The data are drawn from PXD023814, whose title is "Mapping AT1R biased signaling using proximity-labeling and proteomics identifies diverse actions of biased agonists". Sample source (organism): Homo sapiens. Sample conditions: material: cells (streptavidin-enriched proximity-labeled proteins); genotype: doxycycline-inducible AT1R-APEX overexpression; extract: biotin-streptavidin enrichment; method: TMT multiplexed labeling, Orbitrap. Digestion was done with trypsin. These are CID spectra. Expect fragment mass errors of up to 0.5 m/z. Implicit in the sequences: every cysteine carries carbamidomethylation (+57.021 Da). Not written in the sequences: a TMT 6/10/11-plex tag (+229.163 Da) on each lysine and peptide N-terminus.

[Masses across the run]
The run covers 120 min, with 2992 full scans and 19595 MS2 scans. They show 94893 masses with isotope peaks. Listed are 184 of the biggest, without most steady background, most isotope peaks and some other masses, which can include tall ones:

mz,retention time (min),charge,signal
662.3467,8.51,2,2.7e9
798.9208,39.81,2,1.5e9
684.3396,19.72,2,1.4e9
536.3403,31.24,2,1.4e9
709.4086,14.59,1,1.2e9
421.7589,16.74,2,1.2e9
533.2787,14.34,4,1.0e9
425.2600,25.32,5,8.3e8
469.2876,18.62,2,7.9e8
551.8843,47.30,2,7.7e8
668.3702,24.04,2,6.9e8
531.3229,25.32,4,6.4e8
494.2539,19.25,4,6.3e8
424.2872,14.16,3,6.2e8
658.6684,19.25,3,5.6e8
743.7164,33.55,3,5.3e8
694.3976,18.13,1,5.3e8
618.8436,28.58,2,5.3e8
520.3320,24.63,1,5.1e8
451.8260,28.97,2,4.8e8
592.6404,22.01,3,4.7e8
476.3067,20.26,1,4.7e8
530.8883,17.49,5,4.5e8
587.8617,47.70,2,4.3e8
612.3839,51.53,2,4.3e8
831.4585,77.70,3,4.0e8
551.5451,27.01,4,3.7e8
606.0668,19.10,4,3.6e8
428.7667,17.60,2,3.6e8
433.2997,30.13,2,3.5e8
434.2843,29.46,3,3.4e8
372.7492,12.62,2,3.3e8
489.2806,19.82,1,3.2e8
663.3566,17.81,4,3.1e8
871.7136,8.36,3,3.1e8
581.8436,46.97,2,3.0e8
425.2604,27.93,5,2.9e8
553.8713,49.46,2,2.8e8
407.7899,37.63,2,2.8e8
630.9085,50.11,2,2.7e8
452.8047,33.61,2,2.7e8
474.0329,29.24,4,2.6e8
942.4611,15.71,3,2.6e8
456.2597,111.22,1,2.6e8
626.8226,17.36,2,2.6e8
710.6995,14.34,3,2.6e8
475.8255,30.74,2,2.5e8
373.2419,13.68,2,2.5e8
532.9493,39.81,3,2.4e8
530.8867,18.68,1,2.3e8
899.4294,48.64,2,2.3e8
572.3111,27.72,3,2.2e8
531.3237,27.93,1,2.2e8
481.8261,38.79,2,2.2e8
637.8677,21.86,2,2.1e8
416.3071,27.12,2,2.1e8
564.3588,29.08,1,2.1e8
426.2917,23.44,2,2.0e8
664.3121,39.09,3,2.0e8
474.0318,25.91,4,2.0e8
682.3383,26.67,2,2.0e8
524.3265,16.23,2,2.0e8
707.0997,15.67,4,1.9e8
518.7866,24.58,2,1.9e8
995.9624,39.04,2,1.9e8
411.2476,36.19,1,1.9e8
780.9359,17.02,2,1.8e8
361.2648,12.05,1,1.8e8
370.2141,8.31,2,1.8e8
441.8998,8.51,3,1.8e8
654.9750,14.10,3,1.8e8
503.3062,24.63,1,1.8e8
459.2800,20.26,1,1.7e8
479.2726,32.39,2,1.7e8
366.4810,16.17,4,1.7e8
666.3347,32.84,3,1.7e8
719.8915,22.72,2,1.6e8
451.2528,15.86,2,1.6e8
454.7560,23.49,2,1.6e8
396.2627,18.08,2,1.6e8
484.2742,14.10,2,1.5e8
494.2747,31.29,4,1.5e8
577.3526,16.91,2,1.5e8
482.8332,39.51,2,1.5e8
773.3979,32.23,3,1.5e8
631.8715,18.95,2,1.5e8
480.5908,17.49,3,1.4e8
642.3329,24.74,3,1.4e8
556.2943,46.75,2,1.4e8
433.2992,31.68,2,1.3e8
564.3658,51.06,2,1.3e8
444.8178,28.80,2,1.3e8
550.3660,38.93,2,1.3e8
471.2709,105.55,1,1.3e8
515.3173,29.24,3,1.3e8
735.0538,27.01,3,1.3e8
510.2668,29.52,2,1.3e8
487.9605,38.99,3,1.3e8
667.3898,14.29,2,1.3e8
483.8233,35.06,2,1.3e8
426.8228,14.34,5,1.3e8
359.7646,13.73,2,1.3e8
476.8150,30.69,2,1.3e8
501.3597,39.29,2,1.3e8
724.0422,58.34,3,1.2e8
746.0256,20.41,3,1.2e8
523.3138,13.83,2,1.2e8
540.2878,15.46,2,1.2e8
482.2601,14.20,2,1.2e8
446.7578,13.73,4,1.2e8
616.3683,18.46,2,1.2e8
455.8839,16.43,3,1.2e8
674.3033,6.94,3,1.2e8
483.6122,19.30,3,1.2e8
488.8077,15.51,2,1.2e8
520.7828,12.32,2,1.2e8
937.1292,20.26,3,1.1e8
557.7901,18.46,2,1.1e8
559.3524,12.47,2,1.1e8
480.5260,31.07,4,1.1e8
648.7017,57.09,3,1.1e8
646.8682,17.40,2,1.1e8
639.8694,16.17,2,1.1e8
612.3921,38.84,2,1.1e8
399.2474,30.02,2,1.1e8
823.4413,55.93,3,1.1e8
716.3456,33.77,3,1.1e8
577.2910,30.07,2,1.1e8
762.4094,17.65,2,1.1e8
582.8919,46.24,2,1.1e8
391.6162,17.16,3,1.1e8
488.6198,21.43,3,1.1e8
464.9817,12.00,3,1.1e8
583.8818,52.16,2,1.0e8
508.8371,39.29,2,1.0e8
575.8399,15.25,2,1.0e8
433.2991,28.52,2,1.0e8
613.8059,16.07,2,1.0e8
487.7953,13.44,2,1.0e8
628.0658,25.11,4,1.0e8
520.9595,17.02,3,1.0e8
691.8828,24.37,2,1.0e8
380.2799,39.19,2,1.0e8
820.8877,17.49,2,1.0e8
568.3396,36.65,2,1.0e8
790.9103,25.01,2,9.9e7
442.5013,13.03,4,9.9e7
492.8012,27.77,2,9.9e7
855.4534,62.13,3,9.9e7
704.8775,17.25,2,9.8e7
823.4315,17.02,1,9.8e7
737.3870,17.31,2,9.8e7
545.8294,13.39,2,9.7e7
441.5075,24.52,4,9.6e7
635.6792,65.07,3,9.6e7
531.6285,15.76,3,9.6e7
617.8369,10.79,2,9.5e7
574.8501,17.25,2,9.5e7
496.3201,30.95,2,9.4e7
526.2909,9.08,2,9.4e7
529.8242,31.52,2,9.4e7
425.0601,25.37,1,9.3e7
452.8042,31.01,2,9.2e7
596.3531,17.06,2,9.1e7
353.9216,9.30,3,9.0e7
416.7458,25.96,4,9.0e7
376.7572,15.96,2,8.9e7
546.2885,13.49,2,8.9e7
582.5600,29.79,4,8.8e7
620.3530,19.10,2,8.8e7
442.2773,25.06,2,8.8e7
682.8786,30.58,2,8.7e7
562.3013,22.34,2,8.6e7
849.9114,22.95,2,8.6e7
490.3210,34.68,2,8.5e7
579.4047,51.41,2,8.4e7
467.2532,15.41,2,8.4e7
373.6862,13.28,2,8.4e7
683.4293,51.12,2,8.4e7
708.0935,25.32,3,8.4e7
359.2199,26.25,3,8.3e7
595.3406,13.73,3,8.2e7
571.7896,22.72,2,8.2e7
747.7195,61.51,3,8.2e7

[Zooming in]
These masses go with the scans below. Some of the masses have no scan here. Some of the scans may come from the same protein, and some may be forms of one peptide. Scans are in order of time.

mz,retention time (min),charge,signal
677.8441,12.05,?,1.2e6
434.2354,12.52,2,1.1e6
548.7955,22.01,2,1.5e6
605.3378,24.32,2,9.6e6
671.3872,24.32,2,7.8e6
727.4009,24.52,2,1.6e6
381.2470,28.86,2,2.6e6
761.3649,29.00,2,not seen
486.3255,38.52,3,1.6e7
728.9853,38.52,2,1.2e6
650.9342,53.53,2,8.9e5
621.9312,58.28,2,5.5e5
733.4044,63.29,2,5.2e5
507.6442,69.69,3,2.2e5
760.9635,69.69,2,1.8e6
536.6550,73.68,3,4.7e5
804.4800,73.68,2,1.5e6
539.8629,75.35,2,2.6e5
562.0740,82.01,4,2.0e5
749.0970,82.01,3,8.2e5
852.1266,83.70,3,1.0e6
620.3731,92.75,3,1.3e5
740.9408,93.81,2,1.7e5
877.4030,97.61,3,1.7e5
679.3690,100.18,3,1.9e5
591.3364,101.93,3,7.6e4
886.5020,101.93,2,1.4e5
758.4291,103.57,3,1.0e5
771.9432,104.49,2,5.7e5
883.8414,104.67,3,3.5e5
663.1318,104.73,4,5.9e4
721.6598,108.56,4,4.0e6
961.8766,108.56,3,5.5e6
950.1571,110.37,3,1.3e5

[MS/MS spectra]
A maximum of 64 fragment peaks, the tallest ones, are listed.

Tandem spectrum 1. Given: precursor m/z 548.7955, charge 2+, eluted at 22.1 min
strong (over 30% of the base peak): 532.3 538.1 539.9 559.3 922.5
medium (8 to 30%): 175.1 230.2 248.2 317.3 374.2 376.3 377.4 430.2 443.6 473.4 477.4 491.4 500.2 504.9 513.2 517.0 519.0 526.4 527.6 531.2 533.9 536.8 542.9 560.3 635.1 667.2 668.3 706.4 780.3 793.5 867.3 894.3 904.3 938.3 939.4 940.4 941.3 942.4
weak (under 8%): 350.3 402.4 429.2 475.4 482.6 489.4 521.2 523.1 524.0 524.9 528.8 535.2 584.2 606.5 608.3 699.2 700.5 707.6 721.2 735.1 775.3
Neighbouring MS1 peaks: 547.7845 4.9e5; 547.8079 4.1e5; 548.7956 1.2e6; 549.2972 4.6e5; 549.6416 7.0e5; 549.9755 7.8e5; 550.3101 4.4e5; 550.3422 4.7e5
Call: SLEFSER
Assignment confidence: 99%
Competing matches: none close
Protein: cAMP-dependent protein kinase type II-beta regulatory subunit (PRKAR2B, P31323)
Labelled peaks: 175.1 y1 +R, 538.1 y4 +FSE, 667.2 y5 +E, 780.3 y6 +L, 317.3 b1 +S, 430.2 b2 +L, 559.3 b3 +E, 706.4 b4 +F, 793.5 b5 +S, 922.5 b6 +E, 521.2 y4-NH3, 775.3 b5-H2O, 402.4 a2, 539.9 p-H2O^2, 560.3 b3 isotope

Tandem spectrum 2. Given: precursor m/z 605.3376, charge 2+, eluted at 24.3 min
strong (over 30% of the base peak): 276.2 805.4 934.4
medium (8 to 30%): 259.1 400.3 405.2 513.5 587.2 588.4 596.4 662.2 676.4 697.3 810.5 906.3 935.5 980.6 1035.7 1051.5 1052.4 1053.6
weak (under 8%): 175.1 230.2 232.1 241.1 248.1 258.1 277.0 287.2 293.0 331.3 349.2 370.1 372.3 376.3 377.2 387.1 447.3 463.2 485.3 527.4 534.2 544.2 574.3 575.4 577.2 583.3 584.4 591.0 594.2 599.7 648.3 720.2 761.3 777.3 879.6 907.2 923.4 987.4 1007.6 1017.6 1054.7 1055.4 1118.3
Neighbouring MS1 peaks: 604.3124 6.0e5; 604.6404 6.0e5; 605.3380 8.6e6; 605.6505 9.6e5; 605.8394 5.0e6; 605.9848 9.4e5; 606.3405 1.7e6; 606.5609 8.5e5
Call: GLIYEETR
Assignment confidence: 99%
Competing matches: none close
Protein: Histone H4 (H4C1, P62805) (or a close relative)
Labelled peaks: 175.1 y1 +R, 276.2 y2 +T, 405.2 y3 +E, 534.2 y4 +E, 697.3 y5 +Y, 349.2 y5^2, 810.5 y6 +I, 287.2 b1 +G, 400.3 b2 +L, 513.5 b3 +I, 676.4 b4 +Y, 805.4 b5 +E, 934.4 b6 +E, 1035.7 b7 +T, 258.1 y2-H2O, 387.1 y3-H2O, 1017.6 b7-H2O, 372.3 a2, 485.3 a3, 259.1 a1 or y2-NH3, 596.4 p-H2O^2, 935.5 b6 isotope

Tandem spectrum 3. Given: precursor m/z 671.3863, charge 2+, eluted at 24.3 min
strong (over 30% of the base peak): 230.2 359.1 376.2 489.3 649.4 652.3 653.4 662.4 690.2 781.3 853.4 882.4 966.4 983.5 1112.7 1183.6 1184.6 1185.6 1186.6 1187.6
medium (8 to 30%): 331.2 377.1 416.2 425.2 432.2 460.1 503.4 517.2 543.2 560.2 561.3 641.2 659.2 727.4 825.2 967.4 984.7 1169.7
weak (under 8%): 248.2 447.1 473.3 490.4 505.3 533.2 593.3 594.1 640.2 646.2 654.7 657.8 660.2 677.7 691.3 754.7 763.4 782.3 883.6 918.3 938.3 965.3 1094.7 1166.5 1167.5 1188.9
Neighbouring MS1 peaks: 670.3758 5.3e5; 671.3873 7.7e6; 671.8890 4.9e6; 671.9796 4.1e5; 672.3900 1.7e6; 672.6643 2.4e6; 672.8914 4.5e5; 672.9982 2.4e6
Call: ETTEYLK
Assignment confidence: 99%
Competing matches: none close
Protein: Utrophin (UTRN, P46939)
Labelled peaks: 376.2 y1 +K, 489.3 y2 +L, 652.3 y3 +Y, 781.3 y4 +E, 882.4 y5 +T, 983.5 y6 +T, 359.1 b1 +E, 460.1 b2 +T, 561.3 b3 +T, 690.2 b4 +E, 853.4 b5 +Y, 966.4 b6 +L, 763.4 y4-H2O, 543.2 b3-H2O, 331.2 a1, 432.2 a2, 533.2 a3, 938.3 a6, 662.4 p-H2O^2, 377.1 y1 isotope, 490.4 y2 isotope, 653.4 y3 isotope, 691.3 b4 isotope, 782.3 y4 isotope, 883.6 y5 isotope, 967.4 b6 isotope, 984.7 y6 isotope

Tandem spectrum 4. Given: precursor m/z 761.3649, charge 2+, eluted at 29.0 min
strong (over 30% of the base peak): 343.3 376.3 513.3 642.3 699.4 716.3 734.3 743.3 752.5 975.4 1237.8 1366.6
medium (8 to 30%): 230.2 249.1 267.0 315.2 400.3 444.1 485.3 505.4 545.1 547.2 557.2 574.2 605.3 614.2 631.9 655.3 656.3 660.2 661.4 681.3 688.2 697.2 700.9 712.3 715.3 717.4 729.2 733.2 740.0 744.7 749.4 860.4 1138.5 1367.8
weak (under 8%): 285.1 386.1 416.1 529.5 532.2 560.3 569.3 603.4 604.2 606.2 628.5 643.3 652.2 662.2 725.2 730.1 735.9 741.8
Call: NVMNATDYVEH
Assignment confidence: 98%
Competing matches: none close
Protein: Syntaxin-2 (STX2, P32856)
Labelled peaks: 285.1 y2 +EH, 547.2 y4 +YV, 574.2 b3 +NVM, 688.2 b4 +N, 860.4 b6 +AT, 975.4 b7 +D, 1138.5 b8 +Y, 1237.8 b9 +V, 1366.6 b10 +E, 267.0 y2-H2O, 557.2 b3-NH3, 752.5 p-H2O^2, 1367.8 b10 isotope

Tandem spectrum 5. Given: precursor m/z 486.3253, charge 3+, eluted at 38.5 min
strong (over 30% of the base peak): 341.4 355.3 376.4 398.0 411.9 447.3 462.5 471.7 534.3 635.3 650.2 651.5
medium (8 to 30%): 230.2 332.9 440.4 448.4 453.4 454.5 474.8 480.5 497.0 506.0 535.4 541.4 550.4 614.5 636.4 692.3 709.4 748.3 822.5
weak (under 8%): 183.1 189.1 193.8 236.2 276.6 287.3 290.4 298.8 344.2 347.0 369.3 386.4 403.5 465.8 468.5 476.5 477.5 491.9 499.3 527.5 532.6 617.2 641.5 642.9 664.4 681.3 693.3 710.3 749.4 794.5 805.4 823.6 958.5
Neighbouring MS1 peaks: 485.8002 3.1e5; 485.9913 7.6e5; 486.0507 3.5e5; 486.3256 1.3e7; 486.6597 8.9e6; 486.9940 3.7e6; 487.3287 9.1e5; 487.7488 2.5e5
Call: RIPIITSAK
Assignment confidence: 99%
Competing matches: none close
Protein: Microfibril-associated glycoprotein 3 (MFAP3, P55082) (or a close relative)
Labelled peaks: 376.4 y1 +K, 447.3 y2 +A, 534.3 y3 +S, 635.3 y4 +T, 748.3 y5 +I, 958.5 y7 +PI, 386.4 b1 +R, 193.8 b1^2, 499.3 b2 +I, 298.8 b3^2 +P, 709.4 b4 +I, 355.3 b4^2, 822.5 b5 +I, 411.9 b5^2, 462.5 b6^2 +T, 506.0 b7^2 +S, 541.4 b8^2 +A, 453.4 b6-H2O^2, 497.0 b7-H2O^2, 535.4 y3 isotope, 636.4 y4 isotope, 710.3 b4 isotope, 749.4 y5 isotope, 823.6 b5 isotope

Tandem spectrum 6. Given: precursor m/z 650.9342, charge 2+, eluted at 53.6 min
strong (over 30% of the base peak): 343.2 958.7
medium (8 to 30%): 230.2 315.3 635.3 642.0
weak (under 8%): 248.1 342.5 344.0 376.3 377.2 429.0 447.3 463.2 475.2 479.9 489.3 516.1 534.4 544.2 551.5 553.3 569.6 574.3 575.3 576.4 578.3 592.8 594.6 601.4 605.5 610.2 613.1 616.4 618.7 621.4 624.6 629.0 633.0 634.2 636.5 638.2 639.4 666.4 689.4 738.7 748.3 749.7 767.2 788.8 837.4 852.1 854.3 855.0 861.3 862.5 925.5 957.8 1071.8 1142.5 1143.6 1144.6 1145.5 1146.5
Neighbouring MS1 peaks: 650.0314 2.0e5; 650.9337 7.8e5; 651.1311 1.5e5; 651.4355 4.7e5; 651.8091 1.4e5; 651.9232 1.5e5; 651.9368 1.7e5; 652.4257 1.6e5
Relative to scan 5, this peptide measures about 156.10 Da lighter. The peaks in common include scan 5's y1, y2, y3, y4, y5 and y7. Shifted by that mass: scan 5's b2 to 343.2 (b1 here), b4 to 553.3 (b3 here), b5 to 666.4 (b4 here).
Call: IPIITSAK
Assignment confidence: 99%
Competing matches: none close
Protein: Microfibril-associated glycoprotein 3 (MFAP3, P55082) (or a close relative)
Labelled peaks: 376.3 y1 +K, 447.3 y2 +A, 534.4 y3 +S, 635.3 y4 +T, 748.3 y5 +I, 958.7 y7 +PI, 479.9 y7^2, 343.2 b1 +I, 553.3 b3 +PI, 666.4 b4 +I, 925.5 b7 +TSA, 315.3 a1, 642.0 p-H2O^2, 377.2 y1 isotope

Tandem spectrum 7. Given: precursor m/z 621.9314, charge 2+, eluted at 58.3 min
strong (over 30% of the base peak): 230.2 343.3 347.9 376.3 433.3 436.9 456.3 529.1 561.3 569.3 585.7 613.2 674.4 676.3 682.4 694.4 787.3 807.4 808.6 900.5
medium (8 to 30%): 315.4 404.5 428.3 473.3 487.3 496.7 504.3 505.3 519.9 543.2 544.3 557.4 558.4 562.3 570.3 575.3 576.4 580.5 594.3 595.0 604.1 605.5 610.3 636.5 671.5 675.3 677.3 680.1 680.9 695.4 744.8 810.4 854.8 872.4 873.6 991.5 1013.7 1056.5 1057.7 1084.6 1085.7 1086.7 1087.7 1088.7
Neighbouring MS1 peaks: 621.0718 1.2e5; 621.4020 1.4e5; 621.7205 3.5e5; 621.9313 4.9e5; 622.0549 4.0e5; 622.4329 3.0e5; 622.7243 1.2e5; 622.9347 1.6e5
Call: ILILQGK
Assignment confidence: 99%
Competing matches: none close
Protein: Metal transporter CNNM4 (CNNM4, Q6P4Q7)
Labelled peaks: 376.3 y1 +K, 433.3 y2 +G, 561.3 y3 +Q, 674.4 y4 +L, 787.3 y5 +I, 900.5 y6 +L, 343.3 b1 +I, 456.3 b2 +L, 569.3 b3 +I, 682.4 b4 +L, 810.4 b5 +Q, 544.3 y3-NH3, 315.4 a1, 428.3 a2, 613.2 p-H2O^2, 562.3 y3 isotope, 570.3 b3 isotope, 675.3 y4 isotope

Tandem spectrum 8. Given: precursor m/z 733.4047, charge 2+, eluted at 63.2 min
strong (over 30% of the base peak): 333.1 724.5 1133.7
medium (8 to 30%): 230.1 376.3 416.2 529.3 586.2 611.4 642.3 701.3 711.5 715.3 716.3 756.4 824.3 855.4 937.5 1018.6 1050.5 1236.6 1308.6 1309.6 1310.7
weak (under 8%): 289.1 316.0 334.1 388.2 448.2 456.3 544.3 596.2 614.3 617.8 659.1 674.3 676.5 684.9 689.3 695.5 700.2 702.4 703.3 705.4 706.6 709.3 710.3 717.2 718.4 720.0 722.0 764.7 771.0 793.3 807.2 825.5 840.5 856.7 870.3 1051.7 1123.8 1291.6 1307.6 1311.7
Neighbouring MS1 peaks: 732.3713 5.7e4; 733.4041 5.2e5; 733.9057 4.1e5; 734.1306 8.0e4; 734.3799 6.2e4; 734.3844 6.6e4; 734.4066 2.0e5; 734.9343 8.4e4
Call: WLLNVYDTGR
Assignment confidence: 99%
Competing matches: none close
Protein: Utrophin (UTRN, P46939) (or a close relative)
Labelled peaks: 333.1 y3 +TGR, 448.2 y4 +D, 611.4 y5 +Y, 710.3 y6 +V, 824.3 y7 +N, 937.5 y8 +L, 1050.5 y9 +L, 416.2 b1 +W, 529.3 b2 +L, 642.3 b3 +L, 756.4 b4 +N, 855.4 b5 +V, 1018.6 b6 +Y, 1133.7 b7 +D, 1291.6 b9 +TG, 316.0 y3-NH3, 388.2 a1, 614.3 a3, 724.5 p-H2O^2, 825.5 y7 isotope

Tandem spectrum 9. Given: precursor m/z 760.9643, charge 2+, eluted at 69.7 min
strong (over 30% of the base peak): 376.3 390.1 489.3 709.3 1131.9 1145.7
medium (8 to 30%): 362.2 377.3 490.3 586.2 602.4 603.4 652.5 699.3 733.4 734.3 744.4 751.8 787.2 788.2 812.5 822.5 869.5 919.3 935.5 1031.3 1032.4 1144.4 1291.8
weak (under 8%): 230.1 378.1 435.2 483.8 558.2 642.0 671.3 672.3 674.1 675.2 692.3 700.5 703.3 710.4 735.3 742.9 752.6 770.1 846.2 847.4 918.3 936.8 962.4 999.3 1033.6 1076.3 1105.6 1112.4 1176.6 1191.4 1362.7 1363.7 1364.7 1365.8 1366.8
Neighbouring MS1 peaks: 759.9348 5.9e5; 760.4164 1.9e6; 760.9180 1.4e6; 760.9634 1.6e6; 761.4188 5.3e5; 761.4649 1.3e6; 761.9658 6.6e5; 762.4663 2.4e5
Call: CPVLLGPPLLGR
Assignment confidence: 99%
Competing matches: none close
Protein: Monocarboxylate transporter 1 (SLC16A1, P53985)
Labelled peaks: 652.5 y6, 709.3 y7 +G, 822.5 y8 +L, 935.5 y9 +L, 1131.9 y11 +PV, 390.1 b1 +C, 586.2 b3 +PV, 699.3 b4 +L, 812.5 b5 +L, 869.5 b6 +G, 1176.6 b9 +PPL, 692.3 y7-NH3, 362.2 a1, 558.2 a3, 671.3 a4, 751.8 p-H2O^2, 700.5 b4 isotope, 710.4 y7 isotope

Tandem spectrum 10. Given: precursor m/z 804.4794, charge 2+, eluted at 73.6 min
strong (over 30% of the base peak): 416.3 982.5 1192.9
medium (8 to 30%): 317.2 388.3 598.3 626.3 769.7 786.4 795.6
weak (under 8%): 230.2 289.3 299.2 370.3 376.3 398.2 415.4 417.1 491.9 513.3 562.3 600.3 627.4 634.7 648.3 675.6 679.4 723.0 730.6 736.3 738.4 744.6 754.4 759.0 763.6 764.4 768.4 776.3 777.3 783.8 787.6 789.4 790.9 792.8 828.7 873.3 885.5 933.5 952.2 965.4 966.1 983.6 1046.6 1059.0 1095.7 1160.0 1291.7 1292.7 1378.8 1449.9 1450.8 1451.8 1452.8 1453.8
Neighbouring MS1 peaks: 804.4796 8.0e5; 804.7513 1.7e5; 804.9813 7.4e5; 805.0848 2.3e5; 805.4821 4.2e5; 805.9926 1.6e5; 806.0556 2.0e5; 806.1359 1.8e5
Call: SVPLPPLILNCR
Assignment confidence: 99%
Competing matches: none close
Protein: Microfibril-associated glycoprotein 3 (MFAP3, P55082)
Labelled peaks: 562.3 y4, 675.6 y5 +I, 885.5 y7 +PL, 982.5 y8 +P, 491.9 y8^2, 1095.7 y9 +L, 1192.9 y10 +P, 1291.7 y11 +V, 317.2 b1 +S, 416.3 b2 +V, 513.3 b3 +P, 626.3 b4 +L, 933.5 b7 +PPL, 1046.6 b8 +I, 965.4 y8-NH3, 398.2 b2-H2O, 289.3 a1, 388.3 a2, 598.3 a4, 795.6 p-H2O^2, 417.1 b2 isotope, 627.4 b4 isotope, 983.6 y8 isotope, 1292.7 y11 isotope

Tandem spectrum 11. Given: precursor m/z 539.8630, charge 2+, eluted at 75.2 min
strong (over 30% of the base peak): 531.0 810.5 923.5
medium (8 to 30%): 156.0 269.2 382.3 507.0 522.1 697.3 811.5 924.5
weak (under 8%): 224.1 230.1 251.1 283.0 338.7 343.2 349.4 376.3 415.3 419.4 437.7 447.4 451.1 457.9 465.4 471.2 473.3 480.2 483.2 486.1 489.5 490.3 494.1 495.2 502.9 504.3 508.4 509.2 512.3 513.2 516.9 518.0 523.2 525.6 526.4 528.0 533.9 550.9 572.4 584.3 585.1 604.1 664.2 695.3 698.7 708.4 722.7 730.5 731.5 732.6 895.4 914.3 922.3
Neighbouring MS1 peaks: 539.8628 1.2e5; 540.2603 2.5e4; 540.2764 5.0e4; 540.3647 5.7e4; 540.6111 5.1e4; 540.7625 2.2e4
Call: LQLLLLH
Assignment confidence: 98%
Competing matches: none close
Protein: Utrophin (UTRN, P46939) (or a close relative)
Labelled peaks: 156.0 y1 +H, 269.2 y2 +L, 382.3 y3 +L, 495.2 y4 +L, 471.2 b2 +LQ, 584.3 b3 +L, 697.3 b4 +L, 810.5 b5 +L, 923.5 b6 +L, 251.1 y2-H2O, 531.0 p-H2O^2, 811.5 b5 isotope, 924.5 b6 isotope

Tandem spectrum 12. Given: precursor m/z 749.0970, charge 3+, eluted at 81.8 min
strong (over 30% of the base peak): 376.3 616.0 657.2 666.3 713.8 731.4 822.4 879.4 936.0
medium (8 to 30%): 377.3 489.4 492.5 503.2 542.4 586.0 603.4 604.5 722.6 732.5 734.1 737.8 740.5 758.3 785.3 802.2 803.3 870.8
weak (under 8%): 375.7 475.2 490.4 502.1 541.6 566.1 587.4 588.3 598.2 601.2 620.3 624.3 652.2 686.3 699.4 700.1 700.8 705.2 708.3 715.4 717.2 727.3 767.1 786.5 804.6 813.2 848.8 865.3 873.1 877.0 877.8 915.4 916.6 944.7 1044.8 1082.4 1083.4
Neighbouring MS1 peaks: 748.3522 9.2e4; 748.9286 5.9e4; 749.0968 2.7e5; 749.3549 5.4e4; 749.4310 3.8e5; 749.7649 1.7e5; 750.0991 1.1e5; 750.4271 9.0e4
Call: HPQLDYVFTLAQNLK
Assignment confidence: 99%
Competing matches: none close
Protein: Utrophin (UTRN, P46939)
Labelled peaks: 376.3 y1 +K, 489.4 y2 +L, 603.4 y3 +N, 731.4 y4 +Q, 492.5 b6^2, 666.3 b9^2 +VFT, 722.6 b10^2 +L, 758.3 b11^2 +A, 822.4 b12^2 +Q, 879.4 b13^2 +N, 377.3 y1 isotope, 490.4 y2 isotope, 604.5 y3 isotope, 732.5 y4 isotope

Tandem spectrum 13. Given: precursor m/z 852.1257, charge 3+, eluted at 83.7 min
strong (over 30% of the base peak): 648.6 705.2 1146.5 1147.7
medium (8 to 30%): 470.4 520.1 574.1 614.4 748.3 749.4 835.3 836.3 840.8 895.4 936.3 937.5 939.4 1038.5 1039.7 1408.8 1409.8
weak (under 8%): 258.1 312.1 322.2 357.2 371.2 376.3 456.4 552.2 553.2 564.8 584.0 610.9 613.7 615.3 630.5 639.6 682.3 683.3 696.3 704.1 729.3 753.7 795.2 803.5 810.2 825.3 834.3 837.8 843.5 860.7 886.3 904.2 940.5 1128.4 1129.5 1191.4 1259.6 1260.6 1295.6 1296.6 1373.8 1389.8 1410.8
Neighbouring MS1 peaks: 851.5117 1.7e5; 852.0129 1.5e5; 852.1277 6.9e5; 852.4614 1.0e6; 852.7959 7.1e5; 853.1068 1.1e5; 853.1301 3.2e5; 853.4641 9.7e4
Call: STPVPEVVQELPLTSPVDDFR
Assignment confidence: 99%
Competing matches: none close
Protein: Occludin (OCLN, Q16625)
Labelled peaks: 322.2 y2 +FR, 552.2 y4 +DD, 748.3 y6 +PV, 835.3 y7 +S, 936.3 y8 +T, 1146.5 y10 +PL, 574.1 y10^2, 1259.6 y11 +L, 630.5 y11^2, 614.4 b4, 939.4 b7 +PEV, 1038.5 b8 +V, 1295.6 b10 +QE, 648.6 b10^2, 1408.8 b11 +L, 705.2 b11^2, 904.2 b15^2, 1129.5 y10-NH3, 895.4 b15-H2O^2 or b15-NH3^2, 615.3 b4 isotope, 749.4 y6 isotope, 836.3 y7 isotope, 940.5 b7 isotope

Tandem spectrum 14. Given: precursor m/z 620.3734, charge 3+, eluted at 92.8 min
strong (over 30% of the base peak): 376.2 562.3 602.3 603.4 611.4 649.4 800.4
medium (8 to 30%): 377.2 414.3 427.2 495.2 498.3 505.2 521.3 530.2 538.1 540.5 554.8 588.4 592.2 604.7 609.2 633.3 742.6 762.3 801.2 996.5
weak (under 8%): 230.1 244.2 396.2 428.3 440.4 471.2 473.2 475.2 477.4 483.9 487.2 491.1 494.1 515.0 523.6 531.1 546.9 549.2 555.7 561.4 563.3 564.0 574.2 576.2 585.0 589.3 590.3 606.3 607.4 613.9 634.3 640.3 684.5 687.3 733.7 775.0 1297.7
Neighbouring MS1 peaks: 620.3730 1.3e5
Call: GISSLLPSLEAWK
Assignment confidence: 99%
Competing matches: none close
Protein: D-3-phosphoglycerate dehydrogenase (PHGDH, O43175)
Labelled peaks: 376.2 y1 +K, 562.3 y2 +W, 633.3 y3 +A, 762.3 y4 +E, 530.2 y7^2 +PSL, 487.2 b3 +GIS, 574.2 b4 +S, 800.4 b6 +LL, 549.2 b9^2 +PSL, 613.9 b10^2 +E, 1297.7 b11 +A, 649.4 b11^2, 742.6 b12^2 +W, 521.3 y7-H2O^2, 440.4 b7-H2O^2, 540.5 b9-H2O^2, 604.7 b10-H2O^2, 640.3 b11-H2O^2, 377.2 y1 isotope, 563.3 y2 isotope, 801.2 b6 isotope

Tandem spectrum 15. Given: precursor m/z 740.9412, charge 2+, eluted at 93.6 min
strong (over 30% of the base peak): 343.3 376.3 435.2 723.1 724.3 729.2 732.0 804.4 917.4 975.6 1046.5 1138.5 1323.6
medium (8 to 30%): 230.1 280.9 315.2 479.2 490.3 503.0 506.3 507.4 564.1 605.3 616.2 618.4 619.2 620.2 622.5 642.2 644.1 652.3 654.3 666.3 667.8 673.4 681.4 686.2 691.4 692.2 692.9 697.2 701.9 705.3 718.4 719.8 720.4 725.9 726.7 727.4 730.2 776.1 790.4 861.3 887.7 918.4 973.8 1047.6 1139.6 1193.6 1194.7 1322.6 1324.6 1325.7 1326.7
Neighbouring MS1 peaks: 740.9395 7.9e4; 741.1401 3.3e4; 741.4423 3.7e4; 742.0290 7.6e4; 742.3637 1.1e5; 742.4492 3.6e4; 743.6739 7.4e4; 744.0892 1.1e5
Call: IYNALIEFIR
Assignment confidence: 99%
Competing matches: none close
Protein: Threonine--tRNA ligase 1, cytoplasmic (TARS1, P26639)
Labelled peaks: 435.2 y3 +FIR, 564.1 y4 +E, 790.4 y6 +LI, 861.3 y7 +A, 975.6 y8 +N, 1138.5 y9 +Y, 343.3 b1 +I, 506.3 b2 +Y, 620.2 b3 +N, 691.4 b4 +A, 804.4 b5 +L, 917.4 b6 +I, 1046.5 b7 +E, 1193.6 b8 +F, 673.4 b4-H2O, 315.2 a1, 732.0 p-H2O^2, 692.2 b4 isotope, 918.4 b6 isotope, 1047.6 b7 isotope, 1139.6 y9 isotope, 1194.7 b8 isotope

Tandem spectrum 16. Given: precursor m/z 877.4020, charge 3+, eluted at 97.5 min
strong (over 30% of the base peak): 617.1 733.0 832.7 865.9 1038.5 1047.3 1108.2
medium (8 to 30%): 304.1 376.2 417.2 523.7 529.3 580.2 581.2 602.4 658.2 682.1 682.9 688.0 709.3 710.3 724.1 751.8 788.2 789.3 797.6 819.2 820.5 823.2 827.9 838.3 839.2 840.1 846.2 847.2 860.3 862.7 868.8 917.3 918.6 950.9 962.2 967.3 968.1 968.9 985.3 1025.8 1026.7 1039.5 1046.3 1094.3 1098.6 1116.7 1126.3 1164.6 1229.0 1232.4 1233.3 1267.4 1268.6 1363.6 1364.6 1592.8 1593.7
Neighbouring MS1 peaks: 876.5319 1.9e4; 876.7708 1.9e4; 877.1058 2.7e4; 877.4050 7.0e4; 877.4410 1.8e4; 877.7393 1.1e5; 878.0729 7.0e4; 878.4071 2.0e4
Call: DLAEMQEWMTQAEEEYLER
Assignment confidence: 99%
Competing matches: none close
Protein: Utrophin (UTRN, P46939)
Labelled peaks: 304.1 y2 +ER, 417.2 y3 +L, 580.2 y4 +Y, 709.3 y5 +E, 838.3 y6 +E, 967.3 y7 +E, 1038.5 y8 +A, 1267.4 y10 +TQ, 529.3 b3 +DLA, 658.2 b4 +E, 789.3 b5 +M, 917.3 b6 +Q, 1046.3 b7 +E, 1232.4 b8 +W, 1363.6 b9 +M, 682.1 b9^2, 733.0 b10^2 +T, 1592.8 b11 +Q, 832.7 b12^2 +A, 1025.8 b15^2 +EEE, 1098.6 b16-H2O^2, 710.3 y5 isotope, 1039.5 y8 isotope, 1593.7 b11 isotope

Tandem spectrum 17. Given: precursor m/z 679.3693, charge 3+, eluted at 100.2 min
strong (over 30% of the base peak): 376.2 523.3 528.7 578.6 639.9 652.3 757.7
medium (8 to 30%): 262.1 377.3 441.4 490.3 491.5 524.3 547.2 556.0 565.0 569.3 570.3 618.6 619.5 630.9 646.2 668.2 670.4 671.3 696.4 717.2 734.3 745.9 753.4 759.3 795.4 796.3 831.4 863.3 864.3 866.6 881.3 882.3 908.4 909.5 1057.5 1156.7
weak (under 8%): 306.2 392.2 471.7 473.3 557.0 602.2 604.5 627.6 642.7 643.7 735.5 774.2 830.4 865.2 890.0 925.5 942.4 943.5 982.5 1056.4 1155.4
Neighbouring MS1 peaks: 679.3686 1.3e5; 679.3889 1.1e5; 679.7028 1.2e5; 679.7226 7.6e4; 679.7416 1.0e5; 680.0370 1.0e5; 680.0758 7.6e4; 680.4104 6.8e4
Call: FATFVFNVFDENK
Assignment confidence: 99%
Competing matches: none close
Protein: Neuronal calcium sensor 1 (NCS1, P62166)
Labelled peaks: 376.2 y1 +K, 490.3 y2 +N, 734.3 y4 +DE, 881.3 y5 +F, 441.4 y5^2, 830.4 y12^2, 696.4 b4, 795.4 b5 +V, 942.4 b6 +F, 471.7 b6^2, 1056.4 b7 +N, 528.7 b7^2, 1155.4 b8 +V, 578.6 b8^2, 652.3 b9^2 +F, 473.3 y2-NH3, 602.2 y3-NH3, 569.3 b8-H2O^2, 377.3 y1 isotope

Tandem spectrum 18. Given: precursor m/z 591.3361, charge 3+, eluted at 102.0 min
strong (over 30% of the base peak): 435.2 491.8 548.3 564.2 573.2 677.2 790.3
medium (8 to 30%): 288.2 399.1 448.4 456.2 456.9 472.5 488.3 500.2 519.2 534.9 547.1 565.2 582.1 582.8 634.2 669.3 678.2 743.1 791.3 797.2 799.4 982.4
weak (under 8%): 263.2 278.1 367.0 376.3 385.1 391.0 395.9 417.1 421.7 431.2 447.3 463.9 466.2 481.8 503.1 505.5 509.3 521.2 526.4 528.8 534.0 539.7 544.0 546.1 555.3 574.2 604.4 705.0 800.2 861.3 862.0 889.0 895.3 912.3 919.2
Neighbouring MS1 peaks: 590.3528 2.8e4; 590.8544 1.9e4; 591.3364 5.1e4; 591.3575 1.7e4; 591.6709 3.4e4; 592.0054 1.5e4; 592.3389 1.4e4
Compared with scan 15, the neutral mass is about 291.12 Da heavier. Shared peaks include scan 15's y3, y4, y6 and y7. Shifted by that mass: that scan's b1 to 634.2 (b4 here), b2 to 797.2 (b5 here), b4 to 982.4 (b7 here).
Call: GAYIYNALIEFIR
Assignment confidence: 99%
Competing matches: none close
Protein: Threonine--tRNA ligase 1, cytoplasmic (TARS1, P26639)
Labelled peaks: 435.2 y3 +FIR, 564.2 y4 +E, 677.2 y5 +I, 790.3 y6 +L, 861.3 y7 +A, 431.2 y7^2, 488.3 y8^2 +N, 521.2 b3 +GAY, 634.2 b4 +I, 797.2 b5 +Y, 399.1 b5^2, 456.2 b6^2 +N, 982.4 b7 +A, 491.8 b7^2, 548.3 b8^2 +L, 669.3 b10^2 +IE, 799.4 b12^2 +FI, 417.1 y3-H2O, 547.1 y4-NH3, 503.1 b3-H2O, 743.1 b11^2 or y12^2, 565.2 y4 isotope, 678.2 y5 isotope, 791.3 y6 isotope

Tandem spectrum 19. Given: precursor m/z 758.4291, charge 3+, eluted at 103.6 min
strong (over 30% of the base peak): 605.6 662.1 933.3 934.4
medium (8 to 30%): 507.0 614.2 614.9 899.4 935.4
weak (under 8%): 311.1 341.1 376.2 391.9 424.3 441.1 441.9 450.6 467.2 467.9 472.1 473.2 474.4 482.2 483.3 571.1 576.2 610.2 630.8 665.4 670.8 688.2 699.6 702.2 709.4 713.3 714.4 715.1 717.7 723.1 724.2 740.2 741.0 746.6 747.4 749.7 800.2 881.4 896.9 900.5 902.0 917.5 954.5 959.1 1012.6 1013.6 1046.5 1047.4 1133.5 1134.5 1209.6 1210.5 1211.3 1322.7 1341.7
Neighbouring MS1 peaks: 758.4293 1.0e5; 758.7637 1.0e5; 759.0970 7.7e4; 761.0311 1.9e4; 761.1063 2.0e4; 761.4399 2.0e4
Call: LAEAVSVIQSIPIFNETGR
Assignment confidence: 99%
Competing matches: none close
Protein: Very-long-chain (3R)-3-hydroxyacyl-CoA dehydratase 3 (HACD3, Q9P035)
Labelled peaks: 576.2 y5, 933.3 y8 +PIF, 467.2 y8^2, 1046.5 y9 +I, 1133.5 y10 +S, 713.3 b5, 899.4 b7 +SV, 507.0 b8^2 +I, 670.8 b11^2 +QSI, 1209.6 b10-H2O, 605.6 b10-H2O^2, 662.1 b11-H2O^2, 614.2 b4 or b10^2, 900.5 b7 isotope, 934.4 y8 isotope

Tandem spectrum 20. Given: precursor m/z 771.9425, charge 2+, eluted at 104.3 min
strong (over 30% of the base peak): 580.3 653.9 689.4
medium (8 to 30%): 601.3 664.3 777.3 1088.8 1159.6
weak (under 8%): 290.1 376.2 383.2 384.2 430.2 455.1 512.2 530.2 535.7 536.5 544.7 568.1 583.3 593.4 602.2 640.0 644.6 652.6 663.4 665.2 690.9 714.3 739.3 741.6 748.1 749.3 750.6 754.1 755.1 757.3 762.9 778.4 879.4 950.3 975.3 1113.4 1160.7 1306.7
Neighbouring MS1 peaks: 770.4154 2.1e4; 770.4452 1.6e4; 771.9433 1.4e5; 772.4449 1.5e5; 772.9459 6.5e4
Call: TVYALPTIAFAF
Assignment confidence: 99%
Competing matches: none close
Protein: Sodium-coupled neutral amino acid symporter 1 (SLC38A1, Q9H2H9)
Labelled peaks: 384.2 y3 +FAF, 455.1 y4 +A, 879.4 y8, 593.4 b3 +TVY, 664.3 b4 +A, 777.3 b5 +L, 1088.8 b8 +PTI, 1159.6 b9 +A, 749.3 a5, 762.9 p-H2O^2, 665.2 b4 isotope, 778.4 b5 isotope, 1160.7 b9 isotope

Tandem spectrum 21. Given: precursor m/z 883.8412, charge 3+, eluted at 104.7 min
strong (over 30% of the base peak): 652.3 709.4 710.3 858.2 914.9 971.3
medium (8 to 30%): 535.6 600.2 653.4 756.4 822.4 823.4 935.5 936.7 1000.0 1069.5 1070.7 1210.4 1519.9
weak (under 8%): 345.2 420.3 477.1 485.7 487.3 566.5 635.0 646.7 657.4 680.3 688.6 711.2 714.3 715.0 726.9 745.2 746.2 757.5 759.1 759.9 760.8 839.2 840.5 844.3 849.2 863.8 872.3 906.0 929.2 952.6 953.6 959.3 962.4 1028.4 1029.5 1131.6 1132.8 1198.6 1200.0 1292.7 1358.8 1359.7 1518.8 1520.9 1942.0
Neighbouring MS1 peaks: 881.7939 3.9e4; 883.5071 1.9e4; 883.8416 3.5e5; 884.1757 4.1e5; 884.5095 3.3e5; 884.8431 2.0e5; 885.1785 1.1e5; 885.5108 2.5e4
Compared with scan 9, this peptide measures about 1128.59 Da heavier. The peaks in common include scan 9's y6, y7, y8 and y9. Shifted by that mass: scan 9's b1 to 1518.8 (b12 here).
Call: SAVGLVTIVECCPVLLGPPLLGR
Assignment confidence: 99%
Competing matches: none close
Protein: Monocarboxylate transporter 1 (SLC16A1, P53985)
Labelled peaks: 345.2 y3 +LGR, 652.3 y6 +PPL, 709.4 y7 +G, 822.4 y8 +L, 935.5 y9 +L, 566.5 y11^2 +PV, 726.9 y13^2 +CC, 840.5 y15^2 +VE, 487.3 b3 +SAV, 657.4 b5 +GL, 756.4 b6 +V, 485.7 b8^2 +TI, 1069.5 b9 +V, 535.6 b9^2, 1198.6 b10 +E, 600.2 b10^2, 1358.8 b11 +C, 1518.8 b12 +C, 759.9 b12^2, 858.2 b14^2 +PV, 914.9 b15^2 +L, 971.3 b16^2 +L, 1000.0 b17^2 +G, 952.6 b8-H2O, 653.4 y6 isotope, 710.3 y7 isotope, 757.5 b6 isotope, 823.4 y8 isotope

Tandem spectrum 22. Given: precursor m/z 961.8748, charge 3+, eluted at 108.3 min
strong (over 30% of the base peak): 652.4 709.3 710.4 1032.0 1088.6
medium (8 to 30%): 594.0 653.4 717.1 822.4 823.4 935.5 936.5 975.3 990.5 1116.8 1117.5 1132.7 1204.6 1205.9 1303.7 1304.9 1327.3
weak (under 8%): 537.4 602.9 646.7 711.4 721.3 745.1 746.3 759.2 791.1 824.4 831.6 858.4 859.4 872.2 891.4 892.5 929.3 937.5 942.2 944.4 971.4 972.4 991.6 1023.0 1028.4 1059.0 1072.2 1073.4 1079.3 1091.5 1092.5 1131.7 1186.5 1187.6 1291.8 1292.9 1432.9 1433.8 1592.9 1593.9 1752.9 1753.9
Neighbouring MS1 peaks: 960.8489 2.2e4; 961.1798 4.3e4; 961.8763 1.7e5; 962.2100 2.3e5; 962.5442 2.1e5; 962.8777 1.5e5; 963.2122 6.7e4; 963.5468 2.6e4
Compared with scan 21, the neutral mass is about 234.10 Da heavier. Recurring here: scan 21's y6, y7, y8 and y9. Shifted by that mass: that scan's b3 to 721.3 (b5 here), b5 to 891.4 (b7 here), b6 to 990.5 (b8 here), b9 to 1303.7 (b11 here), b10 to 1432.9 (b12 here).
Call: FSSAVGLVTIVECCPVLLGPPLLGR
Assignment confidence: 99%
Competing matches: none close
Protein: Monocarboxylate transporter 1 (SLC16A1, P53985)
Labelled peaks: 652.4 y6, 709.3 y7 +G, 822.4 y8 +L, 935.5 y9 +L, 1291.8 y12 +CPV, 791.1 y14^2 +EC, 721.3 b5, 891.4 b7 +GL, 990.5 b8 +V, 1091.5 b9 +T, 1204.6 b10 +I, 1303.7 b11 +V, 1432.9 b12 +E, 717.1 b12^2, 1592.9 b13 +C, 1752.9 b14 +C, 975.3 b16^2 +PV, 1032.0 b17^2 +L, 1088.6 b18^2 +L, 1116.8 b19^2 +G, 653.4 y6 isotope, 710.4 y7 isotope, 823.4 y8 isotope, 892.5 b7 isotope, 936.5 y9 isotope, 991.6 b8 isotope, 1092.5 b9 isotope, 1304.9 b11 isotope, 1433.8 b12 isotope, 1593.9 b13 isotope

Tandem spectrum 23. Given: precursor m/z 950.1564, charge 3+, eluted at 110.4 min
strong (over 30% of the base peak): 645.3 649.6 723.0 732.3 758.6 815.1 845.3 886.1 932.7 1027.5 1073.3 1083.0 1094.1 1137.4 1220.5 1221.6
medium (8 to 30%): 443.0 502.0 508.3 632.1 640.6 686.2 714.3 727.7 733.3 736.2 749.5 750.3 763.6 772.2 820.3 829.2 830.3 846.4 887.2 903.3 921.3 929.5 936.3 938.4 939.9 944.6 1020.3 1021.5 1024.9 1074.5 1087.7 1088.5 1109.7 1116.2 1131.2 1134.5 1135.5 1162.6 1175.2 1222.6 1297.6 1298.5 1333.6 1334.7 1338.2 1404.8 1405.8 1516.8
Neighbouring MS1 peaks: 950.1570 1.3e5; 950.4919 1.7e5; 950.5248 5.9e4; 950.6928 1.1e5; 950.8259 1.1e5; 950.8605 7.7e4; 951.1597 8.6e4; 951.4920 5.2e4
Call: VGMDSTTVNYFALFEVISHSFVR
Assignment confidence: 99%
Competing matches: none close
Protein: Sorting nexin-27 (SNX27, Q96L92)
Labelled peaks: 508.3 y4, 645.3 y5 +H, 732.3 y6 +S, 845.3 y7 +I, 1073.3 y9 +EV, 1220.5 y10 +F, 1333.6 y11 +L, 1404.8 y12 +A, 632.1 b4, 820.3 b6 +ST, 921.3 b7 +T, 1020.3 b8 +V, 1134.5 b9 +N, 1297.6 b10 +Y, 723.0 b11^2 +F, 758.6 b12^2 +A, 815.1 b13^2 +L, 903.3 b7-H2O, 733.3 y6 isotope, 1021.5 b8 isotope, 1074.5 y9 isotope, 1135.5 b9 isotope, 1221.6 y10 isotope, 1298.5 b10 isotope

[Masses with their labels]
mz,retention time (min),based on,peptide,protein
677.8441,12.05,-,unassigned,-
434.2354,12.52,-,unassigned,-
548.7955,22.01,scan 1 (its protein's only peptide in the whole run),SLEFSER,PRKAR2B (rests on one peptide)
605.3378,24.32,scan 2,GLIYEETR,H4C1 (or a close relative)
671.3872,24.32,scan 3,ETTEYLK,UTRN
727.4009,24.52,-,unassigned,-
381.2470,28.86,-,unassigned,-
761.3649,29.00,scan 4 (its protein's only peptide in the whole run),NVMNATDYVEH,STX2 (rests on one peptide)
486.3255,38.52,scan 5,RIPIITSAK,MFAP3 (or a close relative)
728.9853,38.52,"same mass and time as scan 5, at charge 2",RIPIITSAK,MFAP3 (or a close relative)
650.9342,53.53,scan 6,IPIITSAK,MFAP3 (or a close relative)
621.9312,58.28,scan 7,ILILQGK,CNNM4
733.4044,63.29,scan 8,WLLNVYDTGR,UTRN (or a close relative)
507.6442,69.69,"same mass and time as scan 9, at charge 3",CPVLLGPPLLGR,SLC16A1
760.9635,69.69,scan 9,CPVLLGPPLLGR,SLC16A1
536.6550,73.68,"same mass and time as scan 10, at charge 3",SVPLPPLILNCR,MFAP3
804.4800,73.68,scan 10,SVPLPPLILNCR,MFAP3
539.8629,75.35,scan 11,LQLLLLH,UTRN (or a close relative)
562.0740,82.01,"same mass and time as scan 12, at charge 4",HPQLDYVFTLAQNLK,UTRN
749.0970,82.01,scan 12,HPQLDYVFTLAQNLK,UTRN
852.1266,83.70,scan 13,STPVPEVVQELPLTSPVDDFR,OCLN
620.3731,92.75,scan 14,GISSLLPSLEAWK,PHGDH
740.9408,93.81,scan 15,IYNALIEFIR,TARS1
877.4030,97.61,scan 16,DLAEMQEWMTQAEEEYLER,UTRN
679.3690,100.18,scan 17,FATFVFNVFDENK,NCS1
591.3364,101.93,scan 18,GAYIYNALIEFIR,TARS1
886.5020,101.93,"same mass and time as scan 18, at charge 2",GAYIYNALIEFIR,TARS1
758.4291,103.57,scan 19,LAEAVSVIQSIPIFNETGR,HACD3
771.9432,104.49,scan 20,TVYALPTIAFAF,SLC38A1
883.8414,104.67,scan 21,SAVGLVTIVECCPVLLGPPLLGR,SLC16A1
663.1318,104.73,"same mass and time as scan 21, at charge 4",SAVGLVTIVECCPVLLGPPLLGR,SLC16A1
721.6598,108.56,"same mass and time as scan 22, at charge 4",FSSAVGLVTIVECCPVLLGPPLLGR,SLC16A1
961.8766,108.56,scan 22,FSSAVGLVTIVECCPVLLGPPLLGR,SLC16A1
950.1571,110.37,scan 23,VGMDSTTVNYFALFEVISHSFVR,SNX27

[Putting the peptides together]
- Scans 3, 8, 11, 12 and 16: 5 peptides of Utrophin (UTRN, P46939). These scans cover residues 1133-1151, 1834-1840, 2280-2294, 2415-2421 and 2938-2947 of its 3433 residues. 2 of the peptides could also come from a close relative.
- Scans 5, 6 and 10: 3 peptides of Microfibril-associated glycoprotein 3 (MFAP3, P55082). These scans cover residues 205-213 and 238-249 of its 362 residues. 2 of the peptides could also come from a close relative.
- Scans 9, 21 and 22: 3 peptides of Monocarboxylate transporter 1 (SLC16A1, P53985). These scans cover residues 387-411 of its 500 residues.
- Scans 15 and 18: 2 peptides of Threonine--tRNA ligase 1, cytoplasmic (TARS1, P26639). These scans cover residues 349-361 of its 723 residues.